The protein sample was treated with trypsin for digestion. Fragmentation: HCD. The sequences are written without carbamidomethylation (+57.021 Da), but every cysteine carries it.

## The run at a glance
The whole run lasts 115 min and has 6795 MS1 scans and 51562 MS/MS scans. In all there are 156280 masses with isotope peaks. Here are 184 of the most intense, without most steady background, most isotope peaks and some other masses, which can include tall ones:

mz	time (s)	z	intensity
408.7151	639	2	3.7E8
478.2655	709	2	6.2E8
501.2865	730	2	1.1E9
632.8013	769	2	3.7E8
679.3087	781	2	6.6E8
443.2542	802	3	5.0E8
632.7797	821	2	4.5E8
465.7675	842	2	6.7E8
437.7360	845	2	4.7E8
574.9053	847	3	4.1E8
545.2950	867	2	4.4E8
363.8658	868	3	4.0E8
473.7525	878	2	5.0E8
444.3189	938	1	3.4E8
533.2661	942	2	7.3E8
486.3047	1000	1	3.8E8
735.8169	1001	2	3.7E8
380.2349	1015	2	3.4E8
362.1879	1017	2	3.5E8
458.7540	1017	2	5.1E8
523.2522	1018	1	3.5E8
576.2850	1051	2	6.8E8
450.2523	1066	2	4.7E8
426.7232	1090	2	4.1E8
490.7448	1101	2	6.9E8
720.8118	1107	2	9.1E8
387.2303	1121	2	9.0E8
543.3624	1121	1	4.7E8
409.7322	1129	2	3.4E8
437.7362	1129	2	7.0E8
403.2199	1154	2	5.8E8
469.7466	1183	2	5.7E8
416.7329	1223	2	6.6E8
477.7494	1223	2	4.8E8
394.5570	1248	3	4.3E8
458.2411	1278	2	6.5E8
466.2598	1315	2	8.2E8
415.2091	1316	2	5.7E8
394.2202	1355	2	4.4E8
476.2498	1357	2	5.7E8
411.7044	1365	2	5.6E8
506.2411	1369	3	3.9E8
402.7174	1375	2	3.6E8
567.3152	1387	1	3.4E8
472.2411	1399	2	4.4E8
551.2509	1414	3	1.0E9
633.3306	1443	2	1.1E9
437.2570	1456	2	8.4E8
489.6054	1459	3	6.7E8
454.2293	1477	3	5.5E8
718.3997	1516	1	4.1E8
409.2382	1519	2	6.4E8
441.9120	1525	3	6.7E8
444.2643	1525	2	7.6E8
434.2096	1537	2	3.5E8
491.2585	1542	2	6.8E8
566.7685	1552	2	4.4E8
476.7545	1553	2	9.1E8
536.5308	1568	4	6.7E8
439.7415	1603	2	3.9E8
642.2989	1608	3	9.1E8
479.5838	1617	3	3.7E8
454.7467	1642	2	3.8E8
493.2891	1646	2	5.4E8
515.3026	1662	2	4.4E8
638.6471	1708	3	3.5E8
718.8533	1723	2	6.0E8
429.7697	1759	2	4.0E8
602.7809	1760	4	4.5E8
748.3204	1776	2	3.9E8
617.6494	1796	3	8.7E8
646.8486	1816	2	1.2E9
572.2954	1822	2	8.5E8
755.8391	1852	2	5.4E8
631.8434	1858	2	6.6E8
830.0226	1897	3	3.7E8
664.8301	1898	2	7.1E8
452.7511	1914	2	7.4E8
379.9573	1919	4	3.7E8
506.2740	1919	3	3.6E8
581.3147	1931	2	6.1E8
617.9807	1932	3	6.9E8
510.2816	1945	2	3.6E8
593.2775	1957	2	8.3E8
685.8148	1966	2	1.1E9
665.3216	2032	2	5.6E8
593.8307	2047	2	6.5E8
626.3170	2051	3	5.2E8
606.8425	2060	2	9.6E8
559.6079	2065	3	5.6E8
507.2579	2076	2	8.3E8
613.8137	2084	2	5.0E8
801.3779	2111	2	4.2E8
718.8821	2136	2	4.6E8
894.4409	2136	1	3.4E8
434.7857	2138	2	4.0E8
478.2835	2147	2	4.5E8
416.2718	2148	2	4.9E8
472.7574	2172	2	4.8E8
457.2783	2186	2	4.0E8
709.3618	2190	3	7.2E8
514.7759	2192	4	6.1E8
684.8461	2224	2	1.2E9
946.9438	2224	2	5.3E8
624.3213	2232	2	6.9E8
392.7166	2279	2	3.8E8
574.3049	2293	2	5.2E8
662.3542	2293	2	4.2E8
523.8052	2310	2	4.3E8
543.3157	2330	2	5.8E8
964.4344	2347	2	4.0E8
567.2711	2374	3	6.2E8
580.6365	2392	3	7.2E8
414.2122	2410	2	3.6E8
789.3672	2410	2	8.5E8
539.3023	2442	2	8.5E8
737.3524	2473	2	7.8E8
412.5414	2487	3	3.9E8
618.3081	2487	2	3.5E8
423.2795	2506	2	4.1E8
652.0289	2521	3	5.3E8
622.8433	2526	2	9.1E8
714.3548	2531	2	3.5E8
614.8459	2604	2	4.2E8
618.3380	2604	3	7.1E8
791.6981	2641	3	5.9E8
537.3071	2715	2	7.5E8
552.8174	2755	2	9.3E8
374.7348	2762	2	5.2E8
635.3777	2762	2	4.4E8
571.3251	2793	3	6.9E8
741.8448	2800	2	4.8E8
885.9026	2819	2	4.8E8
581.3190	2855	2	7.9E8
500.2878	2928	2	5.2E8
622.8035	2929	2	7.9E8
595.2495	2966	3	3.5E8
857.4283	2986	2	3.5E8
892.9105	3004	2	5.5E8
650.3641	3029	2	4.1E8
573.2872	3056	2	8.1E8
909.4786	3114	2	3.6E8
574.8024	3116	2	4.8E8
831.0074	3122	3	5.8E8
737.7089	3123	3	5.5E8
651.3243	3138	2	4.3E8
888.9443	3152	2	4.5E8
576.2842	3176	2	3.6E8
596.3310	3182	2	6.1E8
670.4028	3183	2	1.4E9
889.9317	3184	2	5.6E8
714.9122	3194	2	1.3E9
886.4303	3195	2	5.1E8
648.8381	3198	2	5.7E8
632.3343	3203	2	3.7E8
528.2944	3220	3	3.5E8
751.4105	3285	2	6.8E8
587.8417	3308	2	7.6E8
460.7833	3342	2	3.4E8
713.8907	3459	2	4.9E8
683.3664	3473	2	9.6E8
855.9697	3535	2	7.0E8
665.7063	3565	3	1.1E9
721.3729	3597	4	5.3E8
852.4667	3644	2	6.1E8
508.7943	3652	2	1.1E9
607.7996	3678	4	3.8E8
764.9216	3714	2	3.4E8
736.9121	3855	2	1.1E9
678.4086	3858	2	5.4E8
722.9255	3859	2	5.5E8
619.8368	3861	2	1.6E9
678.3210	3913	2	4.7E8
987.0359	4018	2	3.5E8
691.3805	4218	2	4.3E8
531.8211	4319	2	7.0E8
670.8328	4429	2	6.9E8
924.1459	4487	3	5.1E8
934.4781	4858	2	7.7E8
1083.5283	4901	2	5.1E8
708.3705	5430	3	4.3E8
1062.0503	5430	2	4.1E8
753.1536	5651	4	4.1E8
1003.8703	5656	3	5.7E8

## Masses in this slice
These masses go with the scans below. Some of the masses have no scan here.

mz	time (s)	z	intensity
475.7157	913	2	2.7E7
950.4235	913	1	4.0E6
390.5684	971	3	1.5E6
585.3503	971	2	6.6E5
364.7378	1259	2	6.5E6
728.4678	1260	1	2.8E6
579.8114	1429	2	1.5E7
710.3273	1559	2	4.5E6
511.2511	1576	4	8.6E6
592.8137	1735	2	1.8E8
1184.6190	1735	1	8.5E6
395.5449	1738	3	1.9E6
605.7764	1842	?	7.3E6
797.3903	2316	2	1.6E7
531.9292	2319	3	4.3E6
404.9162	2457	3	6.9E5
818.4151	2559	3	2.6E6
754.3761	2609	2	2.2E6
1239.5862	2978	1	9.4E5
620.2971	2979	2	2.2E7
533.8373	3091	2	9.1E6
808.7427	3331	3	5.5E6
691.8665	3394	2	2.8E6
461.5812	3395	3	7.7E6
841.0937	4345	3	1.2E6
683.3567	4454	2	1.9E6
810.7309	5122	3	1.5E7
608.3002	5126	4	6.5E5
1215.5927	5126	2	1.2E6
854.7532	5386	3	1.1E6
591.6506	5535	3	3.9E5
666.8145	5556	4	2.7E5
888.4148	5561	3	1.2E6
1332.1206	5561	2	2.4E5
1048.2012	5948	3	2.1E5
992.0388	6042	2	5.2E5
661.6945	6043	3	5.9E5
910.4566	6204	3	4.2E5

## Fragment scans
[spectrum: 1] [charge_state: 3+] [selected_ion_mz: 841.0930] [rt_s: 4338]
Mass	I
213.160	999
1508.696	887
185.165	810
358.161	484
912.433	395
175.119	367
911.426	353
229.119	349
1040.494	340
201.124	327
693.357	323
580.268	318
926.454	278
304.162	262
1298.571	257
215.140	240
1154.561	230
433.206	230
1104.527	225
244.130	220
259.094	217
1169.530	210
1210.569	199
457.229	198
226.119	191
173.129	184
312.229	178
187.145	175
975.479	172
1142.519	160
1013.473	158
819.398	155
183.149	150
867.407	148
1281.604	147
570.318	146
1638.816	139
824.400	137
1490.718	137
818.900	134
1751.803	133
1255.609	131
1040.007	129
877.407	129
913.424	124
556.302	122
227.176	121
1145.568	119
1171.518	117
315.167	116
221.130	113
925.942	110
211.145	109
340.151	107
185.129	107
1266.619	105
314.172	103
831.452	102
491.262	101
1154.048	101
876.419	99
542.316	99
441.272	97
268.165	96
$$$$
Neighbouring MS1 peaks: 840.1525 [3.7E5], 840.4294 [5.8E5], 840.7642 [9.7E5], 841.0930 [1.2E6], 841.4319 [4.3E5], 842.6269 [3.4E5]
Best match: VLVEEVVDKPLEEESMLFEER picked at isotope +2 [99%]
Interpreted peaks:
| m/z | ion |
|---|---|
| 175.119 | y1 |
| 304.162 | y2 |
| 433.206 | y3 |
| 580.268 | y4 |
| 693.357 | y5 |
| 824.400 | y6 |
| 911.426 | y7 |
| 1169.530 | y9 |
| 1298.571 | y10 |
| 1508.696 | y12 |
| 818.900 | y13²⁺ |
| 1751.803 | y14 |
| 876.419 | y14²⁺ |
| 925.942 | y15²⁺ |
| 975.479 | y16²⁺ |
| 1040.007 | y17²⁺ |
| 1104.527 | y18²⁺ |
| 1154.048 | y19²⁺ |
| 213.160 | b2 |
| 312.229 | b3 |
| 441.272 | b4 |
| 570.318 | b5 |
| 867.407 | y14-H2O²⁺ |
| 185.165 | a2 |
| 542.316 | a5 |
| 183.149 | PL-CO internal |
| 201.124 | VE-CO internal |
| 211.145 | PL internal |
| 229.119 | VE internal |
| 244.130 | DK internal |
| 259.094 | EE internal |
| 314.172 | VVD internal |
| 340.151 | VEE-H2O internal |
| 358.161 | VEE internal |
| 457.229 | VEEV internal |
| 819.398 | y13²⁺ isotope |
| 912.433 | y7 isotope |

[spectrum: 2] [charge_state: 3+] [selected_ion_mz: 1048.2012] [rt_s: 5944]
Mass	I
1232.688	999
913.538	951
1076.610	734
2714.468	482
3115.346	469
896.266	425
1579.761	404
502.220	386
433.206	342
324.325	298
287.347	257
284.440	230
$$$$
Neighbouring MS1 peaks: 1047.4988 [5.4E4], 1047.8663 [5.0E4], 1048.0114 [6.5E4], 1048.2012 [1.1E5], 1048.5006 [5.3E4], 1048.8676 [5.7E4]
Best match: DETGVTTEVITEFSEASLGVYPVINTIEK picked at isotope +1 [60%]
Interpreted peaks:
| m/z | ion |
|---|---|
| 913.538 | y8 |
| 1076.610 | y9 |
| 1232.688 | y11 |
| 502.220 | b5 |

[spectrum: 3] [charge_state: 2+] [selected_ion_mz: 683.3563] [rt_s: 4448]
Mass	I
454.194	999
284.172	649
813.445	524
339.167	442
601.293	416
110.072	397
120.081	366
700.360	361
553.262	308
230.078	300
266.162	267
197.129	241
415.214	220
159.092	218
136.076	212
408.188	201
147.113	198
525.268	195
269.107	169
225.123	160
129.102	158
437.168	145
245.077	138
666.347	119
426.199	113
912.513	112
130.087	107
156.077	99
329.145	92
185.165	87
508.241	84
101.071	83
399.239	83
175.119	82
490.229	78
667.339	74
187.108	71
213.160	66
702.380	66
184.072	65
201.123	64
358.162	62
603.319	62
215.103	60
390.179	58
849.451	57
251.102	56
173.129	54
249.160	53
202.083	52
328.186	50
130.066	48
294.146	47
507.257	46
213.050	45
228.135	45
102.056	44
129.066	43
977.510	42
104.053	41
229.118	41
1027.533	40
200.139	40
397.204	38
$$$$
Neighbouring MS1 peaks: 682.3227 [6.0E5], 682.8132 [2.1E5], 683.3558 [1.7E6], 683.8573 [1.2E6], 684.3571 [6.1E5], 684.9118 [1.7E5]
Best match: [-17.0265]-QLNDVLVWMHK [99%]
Interpreted peaks:
| m/z | ion |
|---|---|
| 147.113 | y1 |
| 284.172 | y2 |
| 415.214 | y3 |
| 601.293 | y4 |
| 700.360 | y5 |
| 813.445 | y6 |
| 912.513 | y7 |
| 1027.533 | y8 |
| 225.123 | b2 |
| 339.167 | b3 |
| 454.194 | b4 |
| 553.262 | b5 |
| 666.347 | b6 |
| 129.102 | y1-H2O |
| 130.087 | y1-NH3 |
| 266.162 | y2-H2O |
| 397.204 | y3-H2O |
| 437.168 | b4-NH3 |
| 197.129 | a2 |
| 426.199 | a4 |
| 525.268 | a5 |
| 185.165 | VL-CO internal |
| 187.108 | DV-CO internal |
| 200.139 | LN-CO internal |
| 202.083 | ND-CO internal |
| 213.160 | VL internal |
| 215.103 | DV internal |
| 228.135 | LN internal |
| 230.078 | ND internal |
| 269.107 | MH internal |
| 328.186 | DVL internal |
| 329.145 | NDV internal |
| 399.239 | LVW internal |
| 101.071 | Q immonium |
| 104.053 | M immonium |
| 110.072 | H immonium |
| 159.092 | W immonium |

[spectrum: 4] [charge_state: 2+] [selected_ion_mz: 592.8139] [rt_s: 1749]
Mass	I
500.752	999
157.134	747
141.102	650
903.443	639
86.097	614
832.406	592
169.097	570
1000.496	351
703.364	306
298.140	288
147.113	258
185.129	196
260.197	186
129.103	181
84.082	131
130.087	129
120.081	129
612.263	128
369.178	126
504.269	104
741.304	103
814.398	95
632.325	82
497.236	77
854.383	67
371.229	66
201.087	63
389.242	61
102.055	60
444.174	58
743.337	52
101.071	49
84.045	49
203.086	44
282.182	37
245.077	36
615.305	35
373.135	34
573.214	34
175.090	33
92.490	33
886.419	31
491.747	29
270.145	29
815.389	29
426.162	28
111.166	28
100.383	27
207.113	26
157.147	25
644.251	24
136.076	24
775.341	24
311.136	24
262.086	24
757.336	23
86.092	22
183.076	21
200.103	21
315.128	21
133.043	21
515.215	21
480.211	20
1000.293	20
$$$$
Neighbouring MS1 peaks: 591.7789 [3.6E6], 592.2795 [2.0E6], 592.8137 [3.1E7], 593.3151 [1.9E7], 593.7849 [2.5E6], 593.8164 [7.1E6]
Best match: ALPAEAQDELK [99%]
Interpreted peaks:
| m/z | ion |
|---|---|
| 147.113 | y1 |
| 260.197 | y2 |
| 389.242 | y3 |
| 504.269 | y4 |
| 632.325 | y5 |
| 703.364 | y6 |
| 832.406 | y7 |
| 903.443 | y8 |
| 1000.496 | y9 |
| 500.752 | y9²⁺ |
| 185.129 | b2 |
| 282.182 | b3 |
| 129.103 | y1-H2O |
| 130.087 | y1-NH3 |
| 371.229 | y3-H2O |
| 615.305 | y5-NH3 |
| 814.398 | y7-H2O |
| 886.419 | y8-NH3 |
| 491.747 | y9-H2O²⁺ |
| 157.134 | a2 |
| 141.102 | PA-CO internal |
| 169.097 | PA internal |
| 183.076 | AE-H2O internal |
| 200.103 | AQ internal |
| 201.087 | AE internal |
| 245.077 | DE internal |
| 298.140 | PAE internal |
| 315.128 | AQD internal |
| 369.178 | PAEA internal |
| 373.135 | QDE internal |
| 444.174 | EAQD internal |
| 497.236 | PAEAQ internal |
| 612.263 | PAEAQD internal |
| 84.045 | E-H2O immonium |
| 84.082 | K-NH3 immonium |
| 86.097 | L/I immonium |
| 101.071 | Q immonium |
| 102.055 | E immonium |

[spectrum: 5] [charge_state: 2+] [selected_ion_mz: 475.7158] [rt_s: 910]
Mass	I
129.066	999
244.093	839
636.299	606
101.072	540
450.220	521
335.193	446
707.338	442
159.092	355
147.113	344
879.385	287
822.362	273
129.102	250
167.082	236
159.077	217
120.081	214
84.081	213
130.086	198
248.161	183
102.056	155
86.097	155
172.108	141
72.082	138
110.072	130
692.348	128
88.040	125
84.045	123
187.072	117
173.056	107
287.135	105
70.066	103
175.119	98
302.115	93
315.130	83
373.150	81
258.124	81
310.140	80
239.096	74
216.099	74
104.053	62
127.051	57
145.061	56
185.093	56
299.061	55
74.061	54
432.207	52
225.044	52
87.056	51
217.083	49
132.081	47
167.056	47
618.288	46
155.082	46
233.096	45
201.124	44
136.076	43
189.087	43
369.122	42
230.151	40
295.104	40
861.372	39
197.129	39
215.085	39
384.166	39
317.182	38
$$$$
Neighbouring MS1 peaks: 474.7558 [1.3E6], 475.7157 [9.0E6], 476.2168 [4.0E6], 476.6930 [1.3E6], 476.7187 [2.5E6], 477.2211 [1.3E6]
Best match: AGDAWDSTK [99%]
Interpreted peaks:
| m/z | ion |
|---|---|
| 147.113 | y1 |
| 248.161 | y2 |
| 335.193 | y3 |
| 450.220 | y4 |
| 636.299 | y5 |
| 707.338 | y6 |
| 822.362 | y7 |
| 879.385 | y8 |
| 129.066 | b2 |
| 244.093 | b3 |
| 315.130 | b4 |
| 129.102 | y1-H2O |
| 130.086 | y1-NH3 |
| 230.151 | y2-H2O |
| 317.182 | y3-H2O |
| 432.207 | y4-H2O |
| 618.288 | y5-H2O |
| 310.140 | y5-NH3²⁺ |
| 861.372 | y8-H2O |
| 101.072 | a2 |
| 216.099 | a3 |
| 287.135 | a4 |
| 145.061 | GD-CO internal |
| 159.077 | DA-CO internal |
| 173.056 | GD internal |
| 187.072 | DA internal |
| 189.087 | ST internal |
| 258.124 | AW internal |
| 302.115 | WD internal |
| 373.150 | DAW internal |
| 74.061 | T immonium |
| 84.081 | K-NH3 immonium |
| 88.040 | D immonium |
| 159.092 | W immonium |

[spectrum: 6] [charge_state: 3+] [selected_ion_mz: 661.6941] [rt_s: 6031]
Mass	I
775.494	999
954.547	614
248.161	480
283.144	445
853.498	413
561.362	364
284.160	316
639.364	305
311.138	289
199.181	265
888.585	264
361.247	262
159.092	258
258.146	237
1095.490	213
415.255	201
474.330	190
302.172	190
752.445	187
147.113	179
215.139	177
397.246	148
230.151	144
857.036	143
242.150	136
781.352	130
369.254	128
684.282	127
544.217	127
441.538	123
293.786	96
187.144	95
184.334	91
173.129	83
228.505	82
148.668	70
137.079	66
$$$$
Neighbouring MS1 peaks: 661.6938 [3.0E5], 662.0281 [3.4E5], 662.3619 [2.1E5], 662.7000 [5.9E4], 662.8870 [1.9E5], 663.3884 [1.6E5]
Best match: FYLQGGDWGAIITSLLTK [99%]
Interpreted peaks:
| m/z | ion |
|---|---|
| 147.113 | y1 |
| 248.161 | y2 |
| 361.247 | y3 |
| 474.330 | y4 |
| 561.362 | y5 |
| 775.494 | y7 |
| 888.585 | y8 |
| 311.138 | b2 |
| 781.352 | b7 |
| 1095.490 | b10 |
| 230.151 | y2-H2O |
| 283.144 | a2 |
| 187.144 | IT-CO internal |
| 215.139 | IT internal |
| 242.150 | LQ internal |
| 284.160 | ITS-H2O internal |
| 302.172 | ITS internal |
| 415.255 | IITS internal |
| 159.092 | W immonium |

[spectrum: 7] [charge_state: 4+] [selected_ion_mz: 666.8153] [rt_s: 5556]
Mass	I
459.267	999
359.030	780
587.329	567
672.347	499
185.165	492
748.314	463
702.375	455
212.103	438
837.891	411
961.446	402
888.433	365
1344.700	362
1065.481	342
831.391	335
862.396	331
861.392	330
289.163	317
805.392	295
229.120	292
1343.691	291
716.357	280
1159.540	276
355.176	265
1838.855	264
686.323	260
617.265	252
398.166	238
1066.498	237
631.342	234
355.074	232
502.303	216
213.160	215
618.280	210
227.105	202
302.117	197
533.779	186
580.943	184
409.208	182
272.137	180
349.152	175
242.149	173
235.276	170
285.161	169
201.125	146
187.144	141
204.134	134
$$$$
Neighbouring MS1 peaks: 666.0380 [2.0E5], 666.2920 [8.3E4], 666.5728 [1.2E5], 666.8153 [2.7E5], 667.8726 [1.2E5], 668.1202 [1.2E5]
Best match: MPAWFDLFGLDPNAQEDEQGINR picked at isotope +1 [85%]
Interpreted peaks:
| m/z | ion |
|---|---|
| 289.163 | y2 |
| 459.267 | y4 |
| 587.329 | y5 |
| 716.357 | y6 |
| 831.391 | y7 |
| 1159.540 | y10 |
| 748.314 | b6 |
| 861.392 | b7 |
| 1065.481 | b9 |
| 272.137 | y2-NH3 |
| 355.176 | PAW internal |
| 398.166 | DPNA internal |
| 862.396 | b7 isotope |

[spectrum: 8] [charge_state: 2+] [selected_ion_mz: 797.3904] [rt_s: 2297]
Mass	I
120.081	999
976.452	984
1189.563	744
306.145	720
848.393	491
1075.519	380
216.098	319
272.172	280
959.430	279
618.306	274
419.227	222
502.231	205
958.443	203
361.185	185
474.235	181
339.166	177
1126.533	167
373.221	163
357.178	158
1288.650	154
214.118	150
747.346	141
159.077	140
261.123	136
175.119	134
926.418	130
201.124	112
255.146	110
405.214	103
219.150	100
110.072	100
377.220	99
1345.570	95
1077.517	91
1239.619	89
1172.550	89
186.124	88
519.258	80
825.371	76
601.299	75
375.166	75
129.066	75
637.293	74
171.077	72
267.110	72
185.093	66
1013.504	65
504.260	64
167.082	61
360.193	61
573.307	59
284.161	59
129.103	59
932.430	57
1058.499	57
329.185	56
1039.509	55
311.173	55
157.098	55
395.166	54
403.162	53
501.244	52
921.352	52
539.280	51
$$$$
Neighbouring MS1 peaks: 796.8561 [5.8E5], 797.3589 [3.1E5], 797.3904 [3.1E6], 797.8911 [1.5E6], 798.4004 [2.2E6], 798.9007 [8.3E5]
Best match: TGFVNVQTENMTPR [99%]
Interpreted peaks:
| m/z | ion |
|---|---|
| 175.119 | y1 |
| 272.172 | y2 |
| 373.221 | y3 |
| 504.260 | y4 |
| 618.306 | y5 |
| 747.346 | y6 |
| 848.393 | y7 |
| 976.452 | y8 |
| 1075.519 | y9 |
| 1189.563 | y10 |
| 159.077 | b2 |
| 306.145 | b3 |
| 405.214 | b4 |
| 519.258 | b5 |
| 255.146 | y2-NH3 |
| 958.443 | y8-H2O |
| 1058.499 | y9-NH3 |
| 501.244 | b5-H2O |
| 502.231 | b5-NH3 |
| 601.299 | b6-NH3 |
| 377.220 | a4 |
| 186.124 | VN-CO internal |
| 214.118 | VN internal |
| 311.173 | VQT-H2O internal |
| 329.185 | VQT internal |
| 361.185 | FVN internal |
| 120.081 | F immonium |

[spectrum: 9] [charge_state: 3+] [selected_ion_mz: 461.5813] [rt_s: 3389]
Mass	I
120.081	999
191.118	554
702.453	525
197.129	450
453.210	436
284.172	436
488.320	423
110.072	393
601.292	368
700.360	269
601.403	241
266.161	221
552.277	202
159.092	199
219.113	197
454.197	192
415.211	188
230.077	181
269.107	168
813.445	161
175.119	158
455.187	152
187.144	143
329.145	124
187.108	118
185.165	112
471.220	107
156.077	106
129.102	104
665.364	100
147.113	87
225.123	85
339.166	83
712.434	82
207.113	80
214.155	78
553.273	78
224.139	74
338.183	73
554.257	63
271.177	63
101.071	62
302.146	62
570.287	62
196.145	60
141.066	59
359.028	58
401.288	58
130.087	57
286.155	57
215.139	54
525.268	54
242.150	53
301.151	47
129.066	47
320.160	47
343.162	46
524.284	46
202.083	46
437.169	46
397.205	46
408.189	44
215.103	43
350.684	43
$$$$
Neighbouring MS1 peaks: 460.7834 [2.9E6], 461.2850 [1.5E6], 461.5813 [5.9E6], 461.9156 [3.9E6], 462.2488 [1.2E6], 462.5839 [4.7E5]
Against scan 3, this peptide measures about 17.02 Da heavier. The peaks in common include that scan's y1, y2, y3, y4, y5 and y6. Shifted by that mass: scan 3's b2 to 242.150, b4 to 471.220, b5 to 570.287.
Best match: QLNDVLVWMHK [99%]
Interpreted peaks:
| m/z | ion |
|---|---|
| 147.113 | y1 |
| 284.172 | y2 |
| 415.211 | y3 |
| 601.292 | y4 |
| 301.151 | y4²⁺ |
| 700.360 | y5 |
| 350.684 | y5²⁺ |
| 813.445 | y6 |
| 242.150 | b2 |
| 471.220 | b4 |
| 570.287 | b5 |
| 129.102 | y1-H2O |
| 130.087 | y1-NH3 |
| 266.161 | y2-H2O |
| 397.205 | y3-H2O |
| 224.139 | b2-H2O |
| 225.123 | b2-NH3 |
| 338.183 | b3-H2O |
| 339.166 | b3-NH3 |
| 453.210 | b4-H2O |
| 454.197 | b4-NH3 |
| 552.277 | b5-H2O |
| 665.364 | b6-H2O |
| 101.071 | a1 |
| 214.155 | a2 |
| 329.145 | NDV internal |
| 343.162 | LND internal |
| 455.187 | WMH internal |
| 554.257 | VWMH internal |
| 110.072 | H immonium |
| 159.092 | W immonium |
Further peaks fit a co-eluting peptide: AFTLSLLR (2+), giving y1 175.119, b2 219.113, b3 320.160, y3 401.288, y4 488.320, y5 601.403, y6 702.453

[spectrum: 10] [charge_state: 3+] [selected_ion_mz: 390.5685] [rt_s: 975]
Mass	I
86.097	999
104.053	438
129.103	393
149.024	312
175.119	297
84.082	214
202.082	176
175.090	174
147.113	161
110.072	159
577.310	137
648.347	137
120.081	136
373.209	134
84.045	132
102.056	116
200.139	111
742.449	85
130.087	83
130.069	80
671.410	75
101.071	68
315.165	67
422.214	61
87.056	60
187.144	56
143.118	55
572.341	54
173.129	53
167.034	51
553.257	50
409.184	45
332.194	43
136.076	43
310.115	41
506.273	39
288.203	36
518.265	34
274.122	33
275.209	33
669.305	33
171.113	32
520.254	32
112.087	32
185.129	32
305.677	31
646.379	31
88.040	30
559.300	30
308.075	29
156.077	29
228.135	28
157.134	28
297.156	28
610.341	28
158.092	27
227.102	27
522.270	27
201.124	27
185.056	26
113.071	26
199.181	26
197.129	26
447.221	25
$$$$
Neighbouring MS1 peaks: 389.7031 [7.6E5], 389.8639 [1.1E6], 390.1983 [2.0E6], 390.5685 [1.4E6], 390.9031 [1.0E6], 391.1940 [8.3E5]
Best match: LSNLAVAKPEK [99%]
Interpreted peaks:
| m/z | ion |
|---|---|
| 147.113 | y1 |
| 373.209 | y3 |
| 572.341 | y5 |
| 671.410 | y6 |
| 742.449 | y7 |
| 201.124 | b2 |
| 315.165 | b3 |
| 129.103 | y1-H2O |
| 130.087 | y1-NH3 |
| 130.069 | y2-NH3²⁺ |
| 297.156 | b3-H2O |
| 173.129 | a2 |
| 84.045 | E-H2O immonium |
| 84.082 | K-NH3 immonium |
| 86.097 | L/I immonium |
| 87.056 | N immonium |
| 102.056 | E immonium |

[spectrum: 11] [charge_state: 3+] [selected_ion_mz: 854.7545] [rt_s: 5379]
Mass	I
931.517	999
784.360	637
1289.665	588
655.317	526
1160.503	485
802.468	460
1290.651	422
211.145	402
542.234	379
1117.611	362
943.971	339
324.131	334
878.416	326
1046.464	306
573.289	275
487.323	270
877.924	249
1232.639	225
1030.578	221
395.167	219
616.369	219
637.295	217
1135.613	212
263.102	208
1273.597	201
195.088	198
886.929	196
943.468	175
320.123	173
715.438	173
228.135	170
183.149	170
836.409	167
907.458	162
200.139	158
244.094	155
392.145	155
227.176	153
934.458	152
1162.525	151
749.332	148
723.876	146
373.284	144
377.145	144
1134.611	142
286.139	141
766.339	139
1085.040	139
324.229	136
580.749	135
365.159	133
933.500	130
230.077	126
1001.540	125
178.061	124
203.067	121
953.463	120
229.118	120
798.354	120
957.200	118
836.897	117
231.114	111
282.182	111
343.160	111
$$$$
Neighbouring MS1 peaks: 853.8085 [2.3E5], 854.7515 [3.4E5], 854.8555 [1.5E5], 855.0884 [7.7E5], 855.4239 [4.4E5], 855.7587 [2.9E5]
Best match: GHEAFLEFDNLGDSVESVENLLK [99%]
Interpreted peaks:
| m/z | ion |
|---|---|
| 373.284 | y3 |
| 487.323 | y4 |
| 616.369 | y5 |
| 715.438 | y6 |
| 802.468 | y7 |
| 931.517 | y8 |
| 1030.578 | y9 |
| 1117.611 | y10 |
| 1232.639 | y11 |
| 1289.665 | y12 |
| 195.088 | b2 |
| 324.131 | b3 |
| 395.167 | b4 |
| 542.234 | b5 |
| 655.317 | b6 |
| 784.360 | b7 |
| 1046.464 | b9 |
| 1160.503 | b10 |
| 580.749 | b10²⁺ |
| 1273.597 | b11 |
| 637.295 | b11²⁺ |
| 766.339 | b7-H2O |
| 200.139 | NL-CO internal |
| 203.067 | DS internal |
| 227.176 | LL internal |
| 228.135 | NL internal |
| 229.118 | VE internal |
| 230.077 | DN internal |
| 244.094 | EN internal |
| 263.102 | FD internal |
| 286.139 | LGD internal |
| 343.160 | DNL internal |
| 377.145 | FDN internal |
| 392.145 | EFD internal |

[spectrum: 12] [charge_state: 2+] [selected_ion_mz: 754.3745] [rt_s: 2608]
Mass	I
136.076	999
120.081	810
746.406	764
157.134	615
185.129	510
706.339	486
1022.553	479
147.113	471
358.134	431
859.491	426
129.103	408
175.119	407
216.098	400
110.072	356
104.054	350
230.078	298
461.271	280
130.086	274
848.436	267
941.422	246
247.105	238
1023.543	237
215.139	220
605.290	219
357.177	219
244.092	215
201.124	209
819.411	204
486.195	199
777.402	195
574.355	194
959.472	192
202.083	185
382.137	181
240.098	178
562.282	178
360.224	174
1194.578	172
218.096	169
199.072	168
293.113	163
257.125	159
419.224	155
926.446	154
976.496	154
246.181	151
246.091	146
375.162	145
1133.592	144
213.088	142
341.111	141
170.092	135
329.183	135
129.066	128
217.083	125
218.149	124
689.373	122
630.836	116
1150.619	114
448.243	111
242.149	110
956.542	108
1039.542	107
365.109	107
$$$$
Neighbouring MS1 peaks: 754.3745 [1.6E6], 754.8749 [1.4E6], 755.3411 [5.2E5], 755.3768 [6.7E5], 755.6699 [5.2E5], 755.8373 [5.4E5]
Best match: NDQQYLGDLTNVK [99%]
Interpreted peaks:
| m/z | ion |
|---|---|
| 147.113 | y1 |
| 246.181 | y2 |
| 360.224 | y3 |
| 461.271 | y4 |
| 574.355 | y5 |
| 746.406 | y7 |
| 859.491 | y8 |
| 1022.553 | y9 |
| 1150.619 | y10 |
| 230.078 | b2 |
| 358.134 | b3 |
| 486.195 | b4 |
| 129.103 | y1-H2O |
| 130.086 | y1-NH3 |
| 1133.592 | y10-NH3 |
| 630.836 | y11-H2O²⁺ |
| 341.111 | b3-NH3 |
| 202.083 | a2 |
| 329.183 | LTN internal |
| 136.076 | Y immonium |

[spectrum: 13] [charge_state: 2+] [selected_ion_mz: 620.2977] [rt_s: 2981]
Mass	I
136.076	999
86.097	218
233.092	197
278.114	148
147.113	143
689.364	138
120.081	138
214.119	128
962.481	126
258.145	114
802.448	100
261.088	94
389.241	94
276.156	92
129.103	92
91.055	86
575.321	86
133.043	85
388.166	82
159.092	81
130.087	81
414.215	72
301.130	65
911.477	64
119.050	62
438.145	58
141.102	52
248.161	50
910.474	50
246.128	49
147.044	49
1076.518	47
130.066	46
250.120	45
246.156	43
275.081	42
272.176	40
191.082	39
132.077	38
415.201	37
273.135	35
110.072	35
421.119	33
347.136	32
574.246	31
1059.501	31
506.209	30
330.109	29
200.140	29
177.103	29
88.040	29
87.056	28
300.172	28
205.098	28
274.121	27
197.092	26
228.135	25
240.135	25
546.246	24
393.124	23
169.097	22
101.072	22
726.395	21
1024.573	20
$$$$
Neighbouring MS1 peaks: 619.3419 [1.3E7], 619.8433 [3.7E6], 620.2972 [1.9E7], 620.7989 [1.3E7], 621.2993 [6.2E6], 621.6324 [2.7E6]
Best match: YNCLNWLEK [99%]
Interpreted peaks:
| m/z | ion |
|---|---|
| 147.113 | y1 |
| 276.156 | y2 |
| 389.241 | y3 |
| 575.321 | y4 |
| 689.364 | y5 |
| 802.448 | y6 |
| 962.481 | y7 |
| 1076.518 | y8 |
| 278.114 | b2 |
| 438.145 | b3 |
| 129.103 | y1-H2O |
| 130.087 | y1-NH3 |
| 258.145 | y2-H2O |
| 1059.501 | y8-NH3 |
| 261.088 | b2-NH3 |
| 421.119 | b3-NH3 |
| 250.120 | a2 |
| 200.140 | LN-CO internal |
| 228.135 | LN internal |
| 246.128 | CL-CO internal |
| 272.176 | WL-CO internal |
| 273.135 | NW-CO internal |
| 274.121 | CL internal |
| 275.081 | NC internal |
| 300.172 | WL internal |
| 301.130 | NW internal |
| 388.166 | NCL internal |
| 414.215 | LNW internal |
| 574.246 | CLNW internal |
| 86.097 | L/I immonium |
| 87.056 | N immonium |
| 133.043 | C(cam) immonium |
| 136.076 | Y immonium |
| 159.092 | W immonium |

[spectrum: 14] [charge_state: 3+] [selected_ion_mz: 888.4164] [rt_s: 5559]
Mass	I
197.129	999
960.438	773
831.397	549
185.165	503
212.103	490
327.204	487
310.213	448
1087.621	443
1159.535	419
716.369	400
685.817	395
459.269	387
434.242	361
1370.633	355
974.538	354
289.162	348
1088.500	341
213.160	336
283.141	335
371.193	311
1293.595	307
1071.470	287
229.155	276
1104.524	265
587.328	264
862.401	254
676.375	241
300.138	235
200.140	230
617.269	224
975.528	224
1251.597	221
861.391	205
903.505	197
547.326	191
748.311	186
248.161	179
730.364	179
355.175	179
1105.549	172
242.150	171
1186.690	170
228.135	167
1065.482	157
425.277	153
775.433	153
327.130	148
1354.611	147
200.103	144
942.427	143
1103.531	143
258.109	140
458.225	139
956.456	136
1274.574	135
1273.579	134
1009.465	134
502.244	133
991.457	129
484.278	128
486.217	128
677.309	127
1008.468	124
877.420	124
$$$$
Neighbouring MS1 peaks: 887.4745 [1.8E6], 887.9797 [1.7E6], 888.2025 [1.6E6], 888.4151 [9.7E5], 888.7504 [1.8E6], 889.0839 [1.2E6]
Best match: MPAWFDLFGLDPNAQEDEQGINR [99%]
Interpreted peaks:
| m/z | ion |
|---|---|
| 289.162 | y2 |
| 459.269 | y4 |
| 587.328 | y5 |
| 716.369 | y6 |
| 831.397 | y7 |
| 960.438 | y8 |
| 1088.500 | y9 |
| 1159.535 | y10 |
| 1273.579 | y11 |
| 1370.633 | y12 |
| 685.817 | y12²⁺ |
| 300.138 | b3 |
| 486.217 | b4 |
| 748.311 | b6 |
| 861.391 | b7 |
| 1008.468 | b8 |
| 1065.482 | b9 |
| 1293.595 | b11 |
| 942.427 | y8-H2O |
| 1071.470 | y9-NH3 |
| 677.309 | y12-NH3²⁺ |
| 458.225 | a4 |
| 283.141 | PNA internal |
| 327.130 | DPN internal |
| 355.175 | PAW internal |
| 502.244 | PAWF internal |
| 617.269 | PAWFD internal |
| 1009.465 | b8 isotope |
| 1274.574 | y11 isotope |
Further peaks fit a co-eluting peptide: LVNLGCATGHPSFVMSNSFTNQVLAQVELWTK (4+), giving b2 213.160, y2 248.161, b3 327.204, y3 434.242, y4 547.326, y6 775.433, y8 974.538, y9 1087.621, y10 1186.690

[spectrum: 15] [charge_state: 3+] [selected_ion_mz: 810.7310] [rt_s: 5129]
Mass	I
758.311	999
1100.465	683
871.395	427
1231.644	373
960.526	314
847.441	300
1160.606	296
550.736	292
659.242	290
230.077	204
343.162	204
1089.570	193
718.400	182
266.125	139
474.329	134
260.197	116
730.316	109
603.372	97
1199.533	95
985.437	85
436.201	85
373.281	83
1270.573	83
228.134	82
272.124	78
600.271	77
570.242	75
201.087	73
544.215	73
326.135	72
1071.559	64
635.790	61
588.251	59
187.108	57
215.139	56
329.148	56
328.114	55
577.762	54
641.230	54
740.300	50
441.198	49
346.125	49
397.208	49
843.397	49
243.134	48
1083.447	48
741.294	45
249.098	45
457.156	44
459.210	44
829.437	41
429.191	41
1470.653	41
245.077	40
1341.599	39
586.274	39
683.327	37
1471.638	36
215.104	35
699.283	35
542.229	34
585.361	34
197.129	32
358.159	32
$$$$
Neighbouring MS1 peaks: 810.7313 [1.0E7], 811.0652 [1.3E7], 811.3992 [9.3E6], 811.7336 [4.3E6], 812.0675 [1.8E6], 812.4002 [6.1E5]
Best match: HQYDDVLNDVAAELEDETLLK [99%]
Interpreted peaks:
| m/z | ion |
|---|---|
| 260.197 | y2 |
| 373.281 | y3 |
| 474.329 | y4 |
| 603.372 | y5 |
| 718.400 | y6 |
| 847.441 | y7 |
| 960.526 | y8 |
| 1089.570 | y9 |
| 1160.606 | y10 |
| 1231.644 | y11 |
| 266.125 | b2 |
| 429.191 | b3 |
| 544.215 | b4 |
| 659.242 | b5 |
| 758.311 | b6 |
| 871.395 | b7 |
| 436.201 | b7²⁺ |
| 985.437 | b8 |
| 1100.465 | b9 |
| 550.736 | b9²⁺ |
| 1199.533 | b10 |
| 600.271 | b10²⁺ |
| 1270.573 | b11 |
| 635.790 | b11²⁺ |
| 1341.599 | b12 |
| 1470.653 | b13 |
| 585.361 | y5-H2O |
| 829.437 | y7-H2O |
| 1071.559 | y9-H2O |
| 249.098 | b2-NH3 |
| 641.230 | b5-H2O |
| 740.300 | b6-H2O |
| 1083.447 | b9-NH3 |
| 542.229 | b9-NH3²⁺ |
| 730.316 | a6 |
| 843.397 | a7 |
| 187.108 | DV-CO internal |
| 197.129 | TL-H2O internal |
| 201.087 | AE internal |
| 215.104 | DV internal |
| 215.139 | TL internal |
| 228.134 | LN internal |
| 230.077 | ND internal |
| 243.134 | EL internal |
| 245.077 | ED internal |
| 272.124 | AAE internal |
| 328.114 | DET-H2O internal |
| 329.148 | NDV internal |
| 343.162 | LND internal |
| 346.125 | DET internal |
| 358.159 | LED internal |
| 459.210 | DETL internal |

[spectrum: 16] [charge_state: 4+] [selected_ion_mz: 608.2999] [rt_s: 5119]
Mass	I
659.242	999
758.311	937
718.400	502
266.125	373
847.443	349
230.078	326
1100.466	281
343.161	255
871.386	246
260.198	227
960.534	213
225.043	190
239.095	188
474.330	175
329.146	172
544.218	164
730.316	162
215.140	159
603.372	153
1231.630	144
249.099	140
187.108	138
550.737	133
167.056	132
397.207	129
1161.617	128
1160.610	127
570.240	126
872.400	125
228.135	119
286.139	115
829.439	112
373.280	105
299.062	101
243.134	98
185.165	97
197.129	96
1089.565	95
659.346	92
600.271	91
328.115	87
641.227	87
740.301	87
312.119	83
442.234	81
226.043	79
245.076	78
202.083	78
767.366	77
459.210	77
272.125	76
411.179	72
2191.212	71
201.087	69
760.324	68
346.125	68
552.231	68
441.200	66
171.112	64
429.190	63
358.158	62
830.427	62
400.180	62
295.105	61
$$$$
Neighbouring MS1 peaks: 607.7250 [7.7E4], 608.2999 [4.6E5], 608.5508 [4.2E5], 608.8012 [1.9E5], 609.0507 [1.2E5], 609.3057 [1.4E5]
The same neutral mass as scan 15, in a different charge state and at about the same time. Recurring here: scan 15's y3, y4, y5, y6, y7, y8, y9 and y10.
Best match: HQYDDVLNDVAAELEDETLLK [99%]
Interpreted peaks:
| m/z | ion |
|---|---|
| 260.198 | y2 |
| 373.280 | y3 |
| 474.330 | y4 |
| 603.372 | y5 |
| 718.400 | y6 |
| 847.443 | y7 |
| 960.534 | y8 |
| 1089.565 | y9 |
| 1160.610 | y10 |
| 266.125 | b2 |
| 429.190 | b3 |
| 544.218 | b4 |
| 659.242 | b5 |
| 758.311 | b6 |
| 1100.466 | b9 |
| 550.737 | b9²⁺ |
| 600.271 | b10²⁺ |
| 829.439 | y7-H2O |
| 249.099 | b2-NH3 |
| 411.179 | b3-H2O |
| 641.227 | b5-H2O |
| 740.301 | b6-H2O |
| 730.316 | a6 |
| 171.112 | VA internal |
| 197.129 | TL-H2O internal |
| 201.087 | AE internal |
| 202.083 | ND-CO internal |
| 215.140 | TL internal |
| 228.135 | LN internal |
| 230.078 | ND internal |
| 243.134 | EL internal |
| 245.076 | ED internal |
| 272.125 | AAE internal |
| 286.139 | DVA internal |
| 328.115 | DET-H2O internal |
| 329.146 | NDV internal |
| 343.161 | LND internal |
| 346.125 | DET internal |
| 358.158 | LED internal |
| 400.180 | NDVA internal |
| 459.210 | DETL internal |
| 1161.617 | y10 isotope |

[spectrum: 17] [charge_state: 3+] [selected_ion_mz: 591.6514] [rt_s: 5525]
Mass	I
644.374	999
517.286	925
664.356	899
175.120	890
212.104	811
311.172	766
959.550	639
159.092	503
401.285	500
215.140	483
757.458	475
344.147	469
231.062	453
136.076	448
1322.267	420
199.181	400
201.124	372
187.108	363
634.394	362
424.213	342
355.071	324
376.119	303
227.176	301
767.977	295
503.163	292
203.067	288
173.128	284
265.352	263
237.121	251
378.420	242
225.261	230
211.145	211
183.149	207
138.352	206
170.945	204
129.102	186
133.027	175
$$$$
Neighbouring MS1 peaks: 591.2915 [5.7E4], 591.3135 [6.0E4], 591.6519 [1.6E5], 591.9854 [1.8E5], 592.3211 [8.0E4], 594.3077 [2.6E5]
Best match: DDLIGTAQTTLNELLR [90%]
Interpreted peaks:
| m/z | ion |
|---|---|
| 175.120 | y1 |
| 401.285 | y3 |
| 644.374 | y5 |
| 757.458 | y6 |
| 959.550 | y8 |
| 231.062 | b2 |
| 344.147 | b3 |
| 203.067 | a2 |

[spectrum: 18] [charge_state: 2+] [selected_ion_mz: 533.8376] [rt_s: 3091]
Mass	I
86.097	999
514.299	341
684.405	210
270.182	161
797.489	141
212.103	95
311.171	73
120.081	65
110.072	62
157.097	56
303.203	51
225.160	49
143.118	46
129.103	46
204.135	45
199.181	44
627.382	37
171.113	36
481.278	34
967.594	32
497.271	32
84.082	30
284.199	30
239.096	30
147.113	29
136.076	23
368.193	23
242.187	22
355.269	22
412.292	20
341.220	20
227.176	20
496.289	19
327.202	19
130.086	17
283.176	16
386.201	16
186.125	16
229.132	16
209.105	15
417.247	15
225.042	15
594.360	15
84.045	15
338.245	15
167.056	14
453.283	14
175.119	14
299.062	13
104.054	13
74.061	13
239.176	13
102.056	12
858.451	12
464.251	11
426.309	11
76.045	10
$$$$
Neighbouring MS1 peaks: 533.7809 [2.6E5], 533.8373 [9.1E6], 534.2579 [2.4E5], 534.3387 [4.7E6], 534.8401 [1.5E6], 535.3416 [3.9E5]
Best match: VGILGLPNVGK [99%]
Interpreted peaks:
| m/z | ion |
|---|---|
| 147.113 | y1 |
| 204.135 | y2 |
| 303.203 | y3 |
| 417.247 | y4 |
| 514.299 | y5 |
| 627.382 | y6 |
| 684.405 | y7 |
| 797.489 | y8 |
| 967.594 | y10 |
| 157.097 | b2 |
| 270.182 | b3 |
| 130.086 | y1-NH3 |
| 186.125 | y2-H2O |
| 497.271 | y5-NH3 |
| 129.103 | a2 |
| 242.187 | a3 |
| 143.118 | GI-CO internal |
| 171.113 | GI internal |
| 199.181 | IL-CO internal |
| 212.103 | PN internal |
| 227.176 | IL internal |
| 284.199 | GIL internal |
| 311.171 | PNV internal |
| 341.220 | GILG internal |
| 368.193 | PNVG internal |
| 84.082 | K-NH3 immonium |
| 86.097 | L/I immonium |

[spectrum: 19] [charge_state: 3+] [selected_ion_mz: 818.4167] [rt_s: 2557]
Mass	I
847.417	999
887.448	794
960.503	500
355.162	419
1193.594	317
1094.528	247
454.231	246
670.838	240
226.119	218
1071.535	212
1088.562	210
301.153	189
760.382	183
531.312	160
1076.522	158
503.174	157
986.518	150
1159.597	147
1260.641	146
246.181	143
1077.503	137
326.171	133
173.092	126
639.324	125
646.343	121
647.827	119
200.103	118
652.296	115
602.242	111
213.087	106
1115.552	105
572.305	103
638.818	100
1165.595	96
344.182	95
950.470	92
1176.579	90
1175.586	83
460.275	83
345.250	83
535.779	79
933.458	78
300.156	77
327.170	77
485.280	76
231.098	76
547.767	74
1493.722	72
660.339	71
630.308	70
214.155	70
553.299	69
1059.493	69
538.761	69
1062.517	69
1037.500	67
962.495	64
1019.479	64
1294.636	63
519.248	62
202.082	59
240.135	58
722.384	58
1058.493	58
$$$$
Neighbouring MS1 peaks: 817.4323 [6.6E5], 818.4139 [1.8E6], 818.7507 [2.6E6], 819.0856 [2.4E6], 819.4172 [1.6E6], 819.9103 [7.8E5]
Best match: ETLLQHNNSGVTAQISNDADVVK [99%]
Interpreted peaks:
| m/z | ion |
|---|---|
| 246.181 | y2 |
| 345.250 | y3 |
| 460.275 | y4 |
| 531.312 | y5 |
| 646.343 | y6 |
| 760.382 | y7 |
| 847.417 | y8 |
| 960.503 | y9 |
| 1088.562 | y10 |
| 1159.597 | y11 |
| 1260.641 | y12 |
| 231.098 | b2 |
| 344.182 | b3 |
| 722.384 | b6 |
| 950.470 | b8 |
| 1037.500 | b9 |
| 519.248 | b9²⁺ |
| 1094.528 | b10 |
| 547.767 | b10²⁺ |
| 1193.594 | b11 |
| 1294.636 | b12 |
| 647.827 | b12²⁺ |
| 1493.722 | b14 |
| 1071.535 | y10-NH3 |
| 535.779 | y10-H2O²⁺ |
| 213.087 | b2-H2O |
| 326.171 | b3-H2O |
| 933.458 | b8-NH3 |
| 1019.479 | b9-H2O |
| 1076.522 | b10-H2O |
| 1077.503 | b10-NH3 |
| 538.761 | b10-H2O²⁺ |
| 1175.586 | b11-H2O |
| 1176.579 | b11-NH3 |
| 638.818 | b12-H2O²⁺ |
| 1165.595 | a11 |
| 173.092 | TA internal |
| 200.103 | AQ internal |
| 202.082 | NS internal |
| 301.153 | TAQ internal |
| 639.324 | b12-H2O²⁺ isotope |

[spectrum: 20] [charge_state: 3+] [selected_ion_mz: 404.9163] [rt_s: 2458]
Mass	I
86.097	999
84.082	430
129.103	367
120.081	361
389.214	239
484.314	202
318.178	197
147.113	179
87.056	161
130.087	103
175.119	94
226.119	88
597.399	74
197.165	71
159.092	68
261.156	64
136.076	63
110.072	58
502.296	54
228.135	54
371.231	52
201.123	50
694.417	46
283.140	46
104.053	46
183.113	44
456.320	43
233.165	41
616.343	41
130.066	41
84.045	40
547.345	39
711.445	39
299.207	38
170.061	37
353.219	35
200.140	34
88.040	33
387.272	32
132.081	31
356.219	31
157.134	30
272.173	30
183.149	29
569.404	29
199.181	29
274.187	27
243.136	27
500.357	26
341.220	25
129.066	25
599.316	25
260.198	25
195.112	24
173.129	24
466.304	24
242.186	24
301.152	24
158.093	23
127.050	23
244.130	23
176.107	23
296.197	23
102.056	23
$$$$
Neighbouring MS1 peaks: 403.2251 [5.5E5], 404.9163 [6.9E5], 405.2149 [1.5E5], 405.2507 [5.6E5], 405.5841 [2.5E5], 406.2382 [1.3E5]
Best match: KLEILNLAGNK [99%]
Interpreted peaks:
| m/z | ion |
|---|---|
| 147.113 | y1 |
| 261.156 | y2 |
| 318.178 | y3 |
| 389.214 | y4 |
| 195.112 | y4²⁺ |
| 502.296 | y5 |
| 616.343 | y6 |
| 242.186 | b2 |
| 371.231 | b3 |
| 484.314 | b4 |
| 597.399 | b5 |
| 299.207 | b5²⁺ |
| 711.445 | b6 |
| 129.103 | y1-H2O |
| 130.087 | y1-NH3 |
| 244.130 | y2-NH3 |
| 301.152 | y3-NH3 |
| 599.316 | y6-NH3 |
| 353.219 | b3-H2O |
| 466.304 | b4-H2O |
| 694.417 | b6-NH3 |
| 456.320 | a4 |
| 569.404 | a5 |
| 129.066 | AG internal |
| 200.140 | LN-CO internal |
| 228.135 | LN internal |
| 243.136 | LE internal |
| 341.220 | ILN internal |
| 356.219 | LEI internal |
| 84.045 | E-H2O immonium |
| 84.082 | K-NH3 immonium |
| 86.097 | L/I immonium |
| 87.056 | N immonium |
| 102.056 | E immonium |

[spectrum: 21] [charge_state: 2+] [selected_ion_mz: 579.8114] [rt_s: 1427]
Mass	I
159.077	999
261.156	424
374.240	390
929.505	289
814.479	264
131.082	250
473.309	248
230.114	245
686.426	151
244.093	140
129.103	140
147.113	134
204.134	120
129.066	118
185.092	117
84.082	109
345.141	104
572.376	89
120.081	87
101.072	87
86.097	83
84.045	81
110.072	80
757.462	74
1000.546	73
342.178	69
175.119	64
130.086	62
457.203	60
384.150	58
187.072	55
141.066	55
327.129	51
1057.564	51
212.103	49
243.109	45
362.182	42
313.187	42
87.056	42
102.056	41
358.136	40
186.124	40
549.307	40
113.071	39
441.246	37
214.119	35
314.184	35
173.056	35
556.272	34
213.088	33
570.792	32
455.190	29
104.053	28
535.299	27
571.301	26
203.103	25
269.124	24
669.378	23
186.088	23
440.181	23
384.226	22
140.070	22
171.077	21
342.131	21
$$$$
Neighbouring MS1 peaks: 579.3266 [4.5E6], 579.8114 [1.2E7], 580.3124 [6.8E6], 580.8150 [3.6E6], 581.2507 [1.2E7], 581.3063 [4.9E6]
Best match: TGADGANVVLGGK [99%]
Interpreted peaks:
| m/z | ion |
|---|---|
| 147.113 | y1 |
| 204.134 | y2 |
| 261.156 | y3 |
| 374.240 | y4 |
| 473.309 | y5 |
| 572.376 | y6 |
| 686.426 | y7 |
| 757.462 | y8 |
| 814.479 | y9 |
| 929.505 | y10 |
| 1000.546 | y11 |
| 1057.564 | y12 |
| 159.077 | b2 |
| 230.114 | b3 |
| 345.141 | b4 |
| 129.103 | y1-H2O |
| 130.086 | y1-NH3 |
| 186.124 | y2-H2O |
| 141.066 | b2-H2O |
| 212.103 | b3-H2O |
| 327.129 | b4-H2O |
| 384.150 | b5-H2O |
| 455.190 | b6-H2O |
| 131.082 | a2 |
| 571.301 | p-NH3²⁺ |
| 101.072 | GA-CO internal |
| 129.066 | GA internal |
| 173.056 | DG internal |
| 186.088 | AN internal |
| 187.072 | AD internal |
| 214.119 | NV internal |
| 243.109 | GAN internal |
| 244.093 | GAD internal |
| 313.187 | NVV internal |
| 342.178 | GANV internal |
| 358.136 | DGAN internal |
| 384.226 | ANVV internal |
| 84.082 | K-NH3 immonium |
| 86.097 | L/I immonium |
| 87.056 | N immonium |

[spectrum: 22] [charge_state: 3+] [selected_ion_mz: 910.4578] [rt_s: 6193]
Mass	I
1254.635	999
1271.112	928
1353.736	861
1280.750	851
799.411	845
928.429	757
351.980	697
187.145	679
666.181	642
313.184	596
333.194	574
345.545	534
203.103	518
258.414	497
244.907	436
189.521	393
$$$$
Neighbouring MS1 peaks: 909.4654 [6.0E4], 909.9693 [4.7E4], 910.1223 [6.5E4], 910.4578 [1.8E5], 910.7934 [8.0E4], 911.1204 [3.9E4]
Best match: ALTEQNDDLDFLVNVLEHSIEWK picked at isotope +1 [60%]
Interpreted peaks:
| m/z | ion |
|---|---|
| 333.194 | y2 |
| 799.411 | y6 |
| 1254.635 | y10 |
| 1353.736 | y11 |

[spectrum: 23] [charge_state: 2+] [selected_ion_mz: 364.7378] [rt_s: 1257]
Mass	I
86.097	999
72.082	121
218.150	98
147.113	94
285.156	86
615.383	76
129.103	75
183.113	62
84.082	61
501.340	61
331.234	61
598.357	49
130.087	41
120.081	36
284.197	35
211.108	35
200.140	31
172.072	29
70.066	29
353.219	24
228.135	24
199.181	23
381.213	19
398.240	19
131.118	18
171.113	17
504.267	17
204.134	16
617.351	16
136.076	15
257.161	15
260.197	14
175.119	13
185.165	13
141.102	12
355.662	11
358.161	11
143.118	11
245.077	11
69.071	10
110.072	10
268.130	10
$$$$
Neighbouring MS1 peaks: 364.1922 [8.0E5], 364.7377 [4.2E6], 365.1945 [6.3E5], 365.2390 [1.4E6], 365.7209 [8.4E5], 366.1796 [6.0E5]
Best match: LNGLLAK [99%]
Interpreted peaks:
| m/z | ion |
|---|---|
| 147.113 | y1 |
| 218.150 | y2 |
| 331.234 | y3 |
| 501.340 | y5 |
| 615.383 | y6 |
| 228.135 | b2 |
| 285.156 | b3 |
| 398.240 | b4 |
| 129.103 | y1-H2O |
| 130.087 | y1-NH3 |
| 598.357 | y6-NH3 |
| 211.108 | b2-NH3 |
| 268.130 | b3-NH3 |
| 381.213 | b4-NH3 |
| 200.140 | a2 |
| 257.161 | a3 |
| 143.118 | GL-CO internal |
| 171.113 | GL internal |
| 172.072 | NG internal |
| 284.197 | GLL internal |
| 84.082 | K-NH3 immonium |
| 86.097 | L/I immonium |

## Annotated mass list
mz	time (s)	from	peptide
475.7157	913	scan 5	AGDAWDSTK
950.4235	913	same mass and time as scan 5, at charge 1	AGDAWDSTK
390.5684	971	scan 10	LSNLAVAKPEK
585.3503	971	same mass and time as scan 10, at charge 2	LSNLAVAKPEK
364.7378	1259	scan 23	LNGLLAK
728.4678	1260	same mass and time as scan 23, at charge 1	LNGLLAK
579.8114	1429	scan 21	TGADGANVVLGGK
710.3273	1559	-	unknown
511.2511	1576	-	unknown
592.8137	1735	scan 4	ALPAEAQDELK
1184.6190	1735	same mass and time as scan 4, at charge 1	ALPAEAQDELK
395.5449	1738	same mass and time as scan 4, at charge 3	ALPAEAQDELK
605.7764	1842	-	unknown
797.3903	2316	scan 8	TGFVNVQTENMTPR
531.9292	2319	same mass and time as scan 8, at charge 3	TGFVNVQTENMTPR
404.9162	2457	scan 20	KLEILNLAGNK
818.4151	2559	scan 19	ETLLQHNNSGVTAQISNDADVVK
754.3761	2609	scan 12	NDQQYLGDLTNVK
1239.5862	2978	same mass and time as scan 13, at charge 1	YNCLNWLEK
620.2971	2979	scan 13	YNCLNWLEK
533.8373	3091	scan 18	VGILGLPNVGK
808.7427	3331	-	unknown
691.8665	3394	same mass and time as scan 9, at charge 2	QLNDVLVWMHK
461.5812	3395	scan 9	QLNDVLVWMHK
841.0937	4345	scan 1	VLVEEVVDKPLEEESMLFEER picked at isotope +2
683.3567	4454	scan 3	[-17.0265]-QLNDVLVWMHK
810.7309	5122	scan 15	HQYDDVLNDVAAELEDETLLK
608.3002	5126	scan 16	HQYDDVLNDVAAELEDETLLK
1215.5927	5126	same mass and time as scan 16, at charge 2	HQYDDVLNDVAAELEDETLLK
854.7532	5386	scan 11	GHEAFLEFDNLGDSVESVENLLK
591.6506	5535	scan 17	DDLIGTAQTTLNELLR
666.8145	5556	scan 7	MPAWFDLFGLDPNAQEDEQGINR picked at isotope +1
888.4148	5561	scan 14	MPAWFDLFGLDPNAQEDEQGINR
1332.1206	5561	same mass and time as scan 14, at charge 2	MPAWFDLFGLDPNAQEDEQGINR
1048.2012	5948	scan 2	DETGVTTEVITEFSEASLGVYPVINTIEK picked at isotope +1 (uncertain)
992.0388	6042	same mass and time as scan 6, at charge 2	FYLQGGDWGAIITSLLTK
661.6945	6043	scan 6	FYLQGGDWGAIITSLLTK
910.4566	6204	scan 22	ALTEQNDDLDFLVNVLEHSIEWK picked at isotope +1 (uncertain)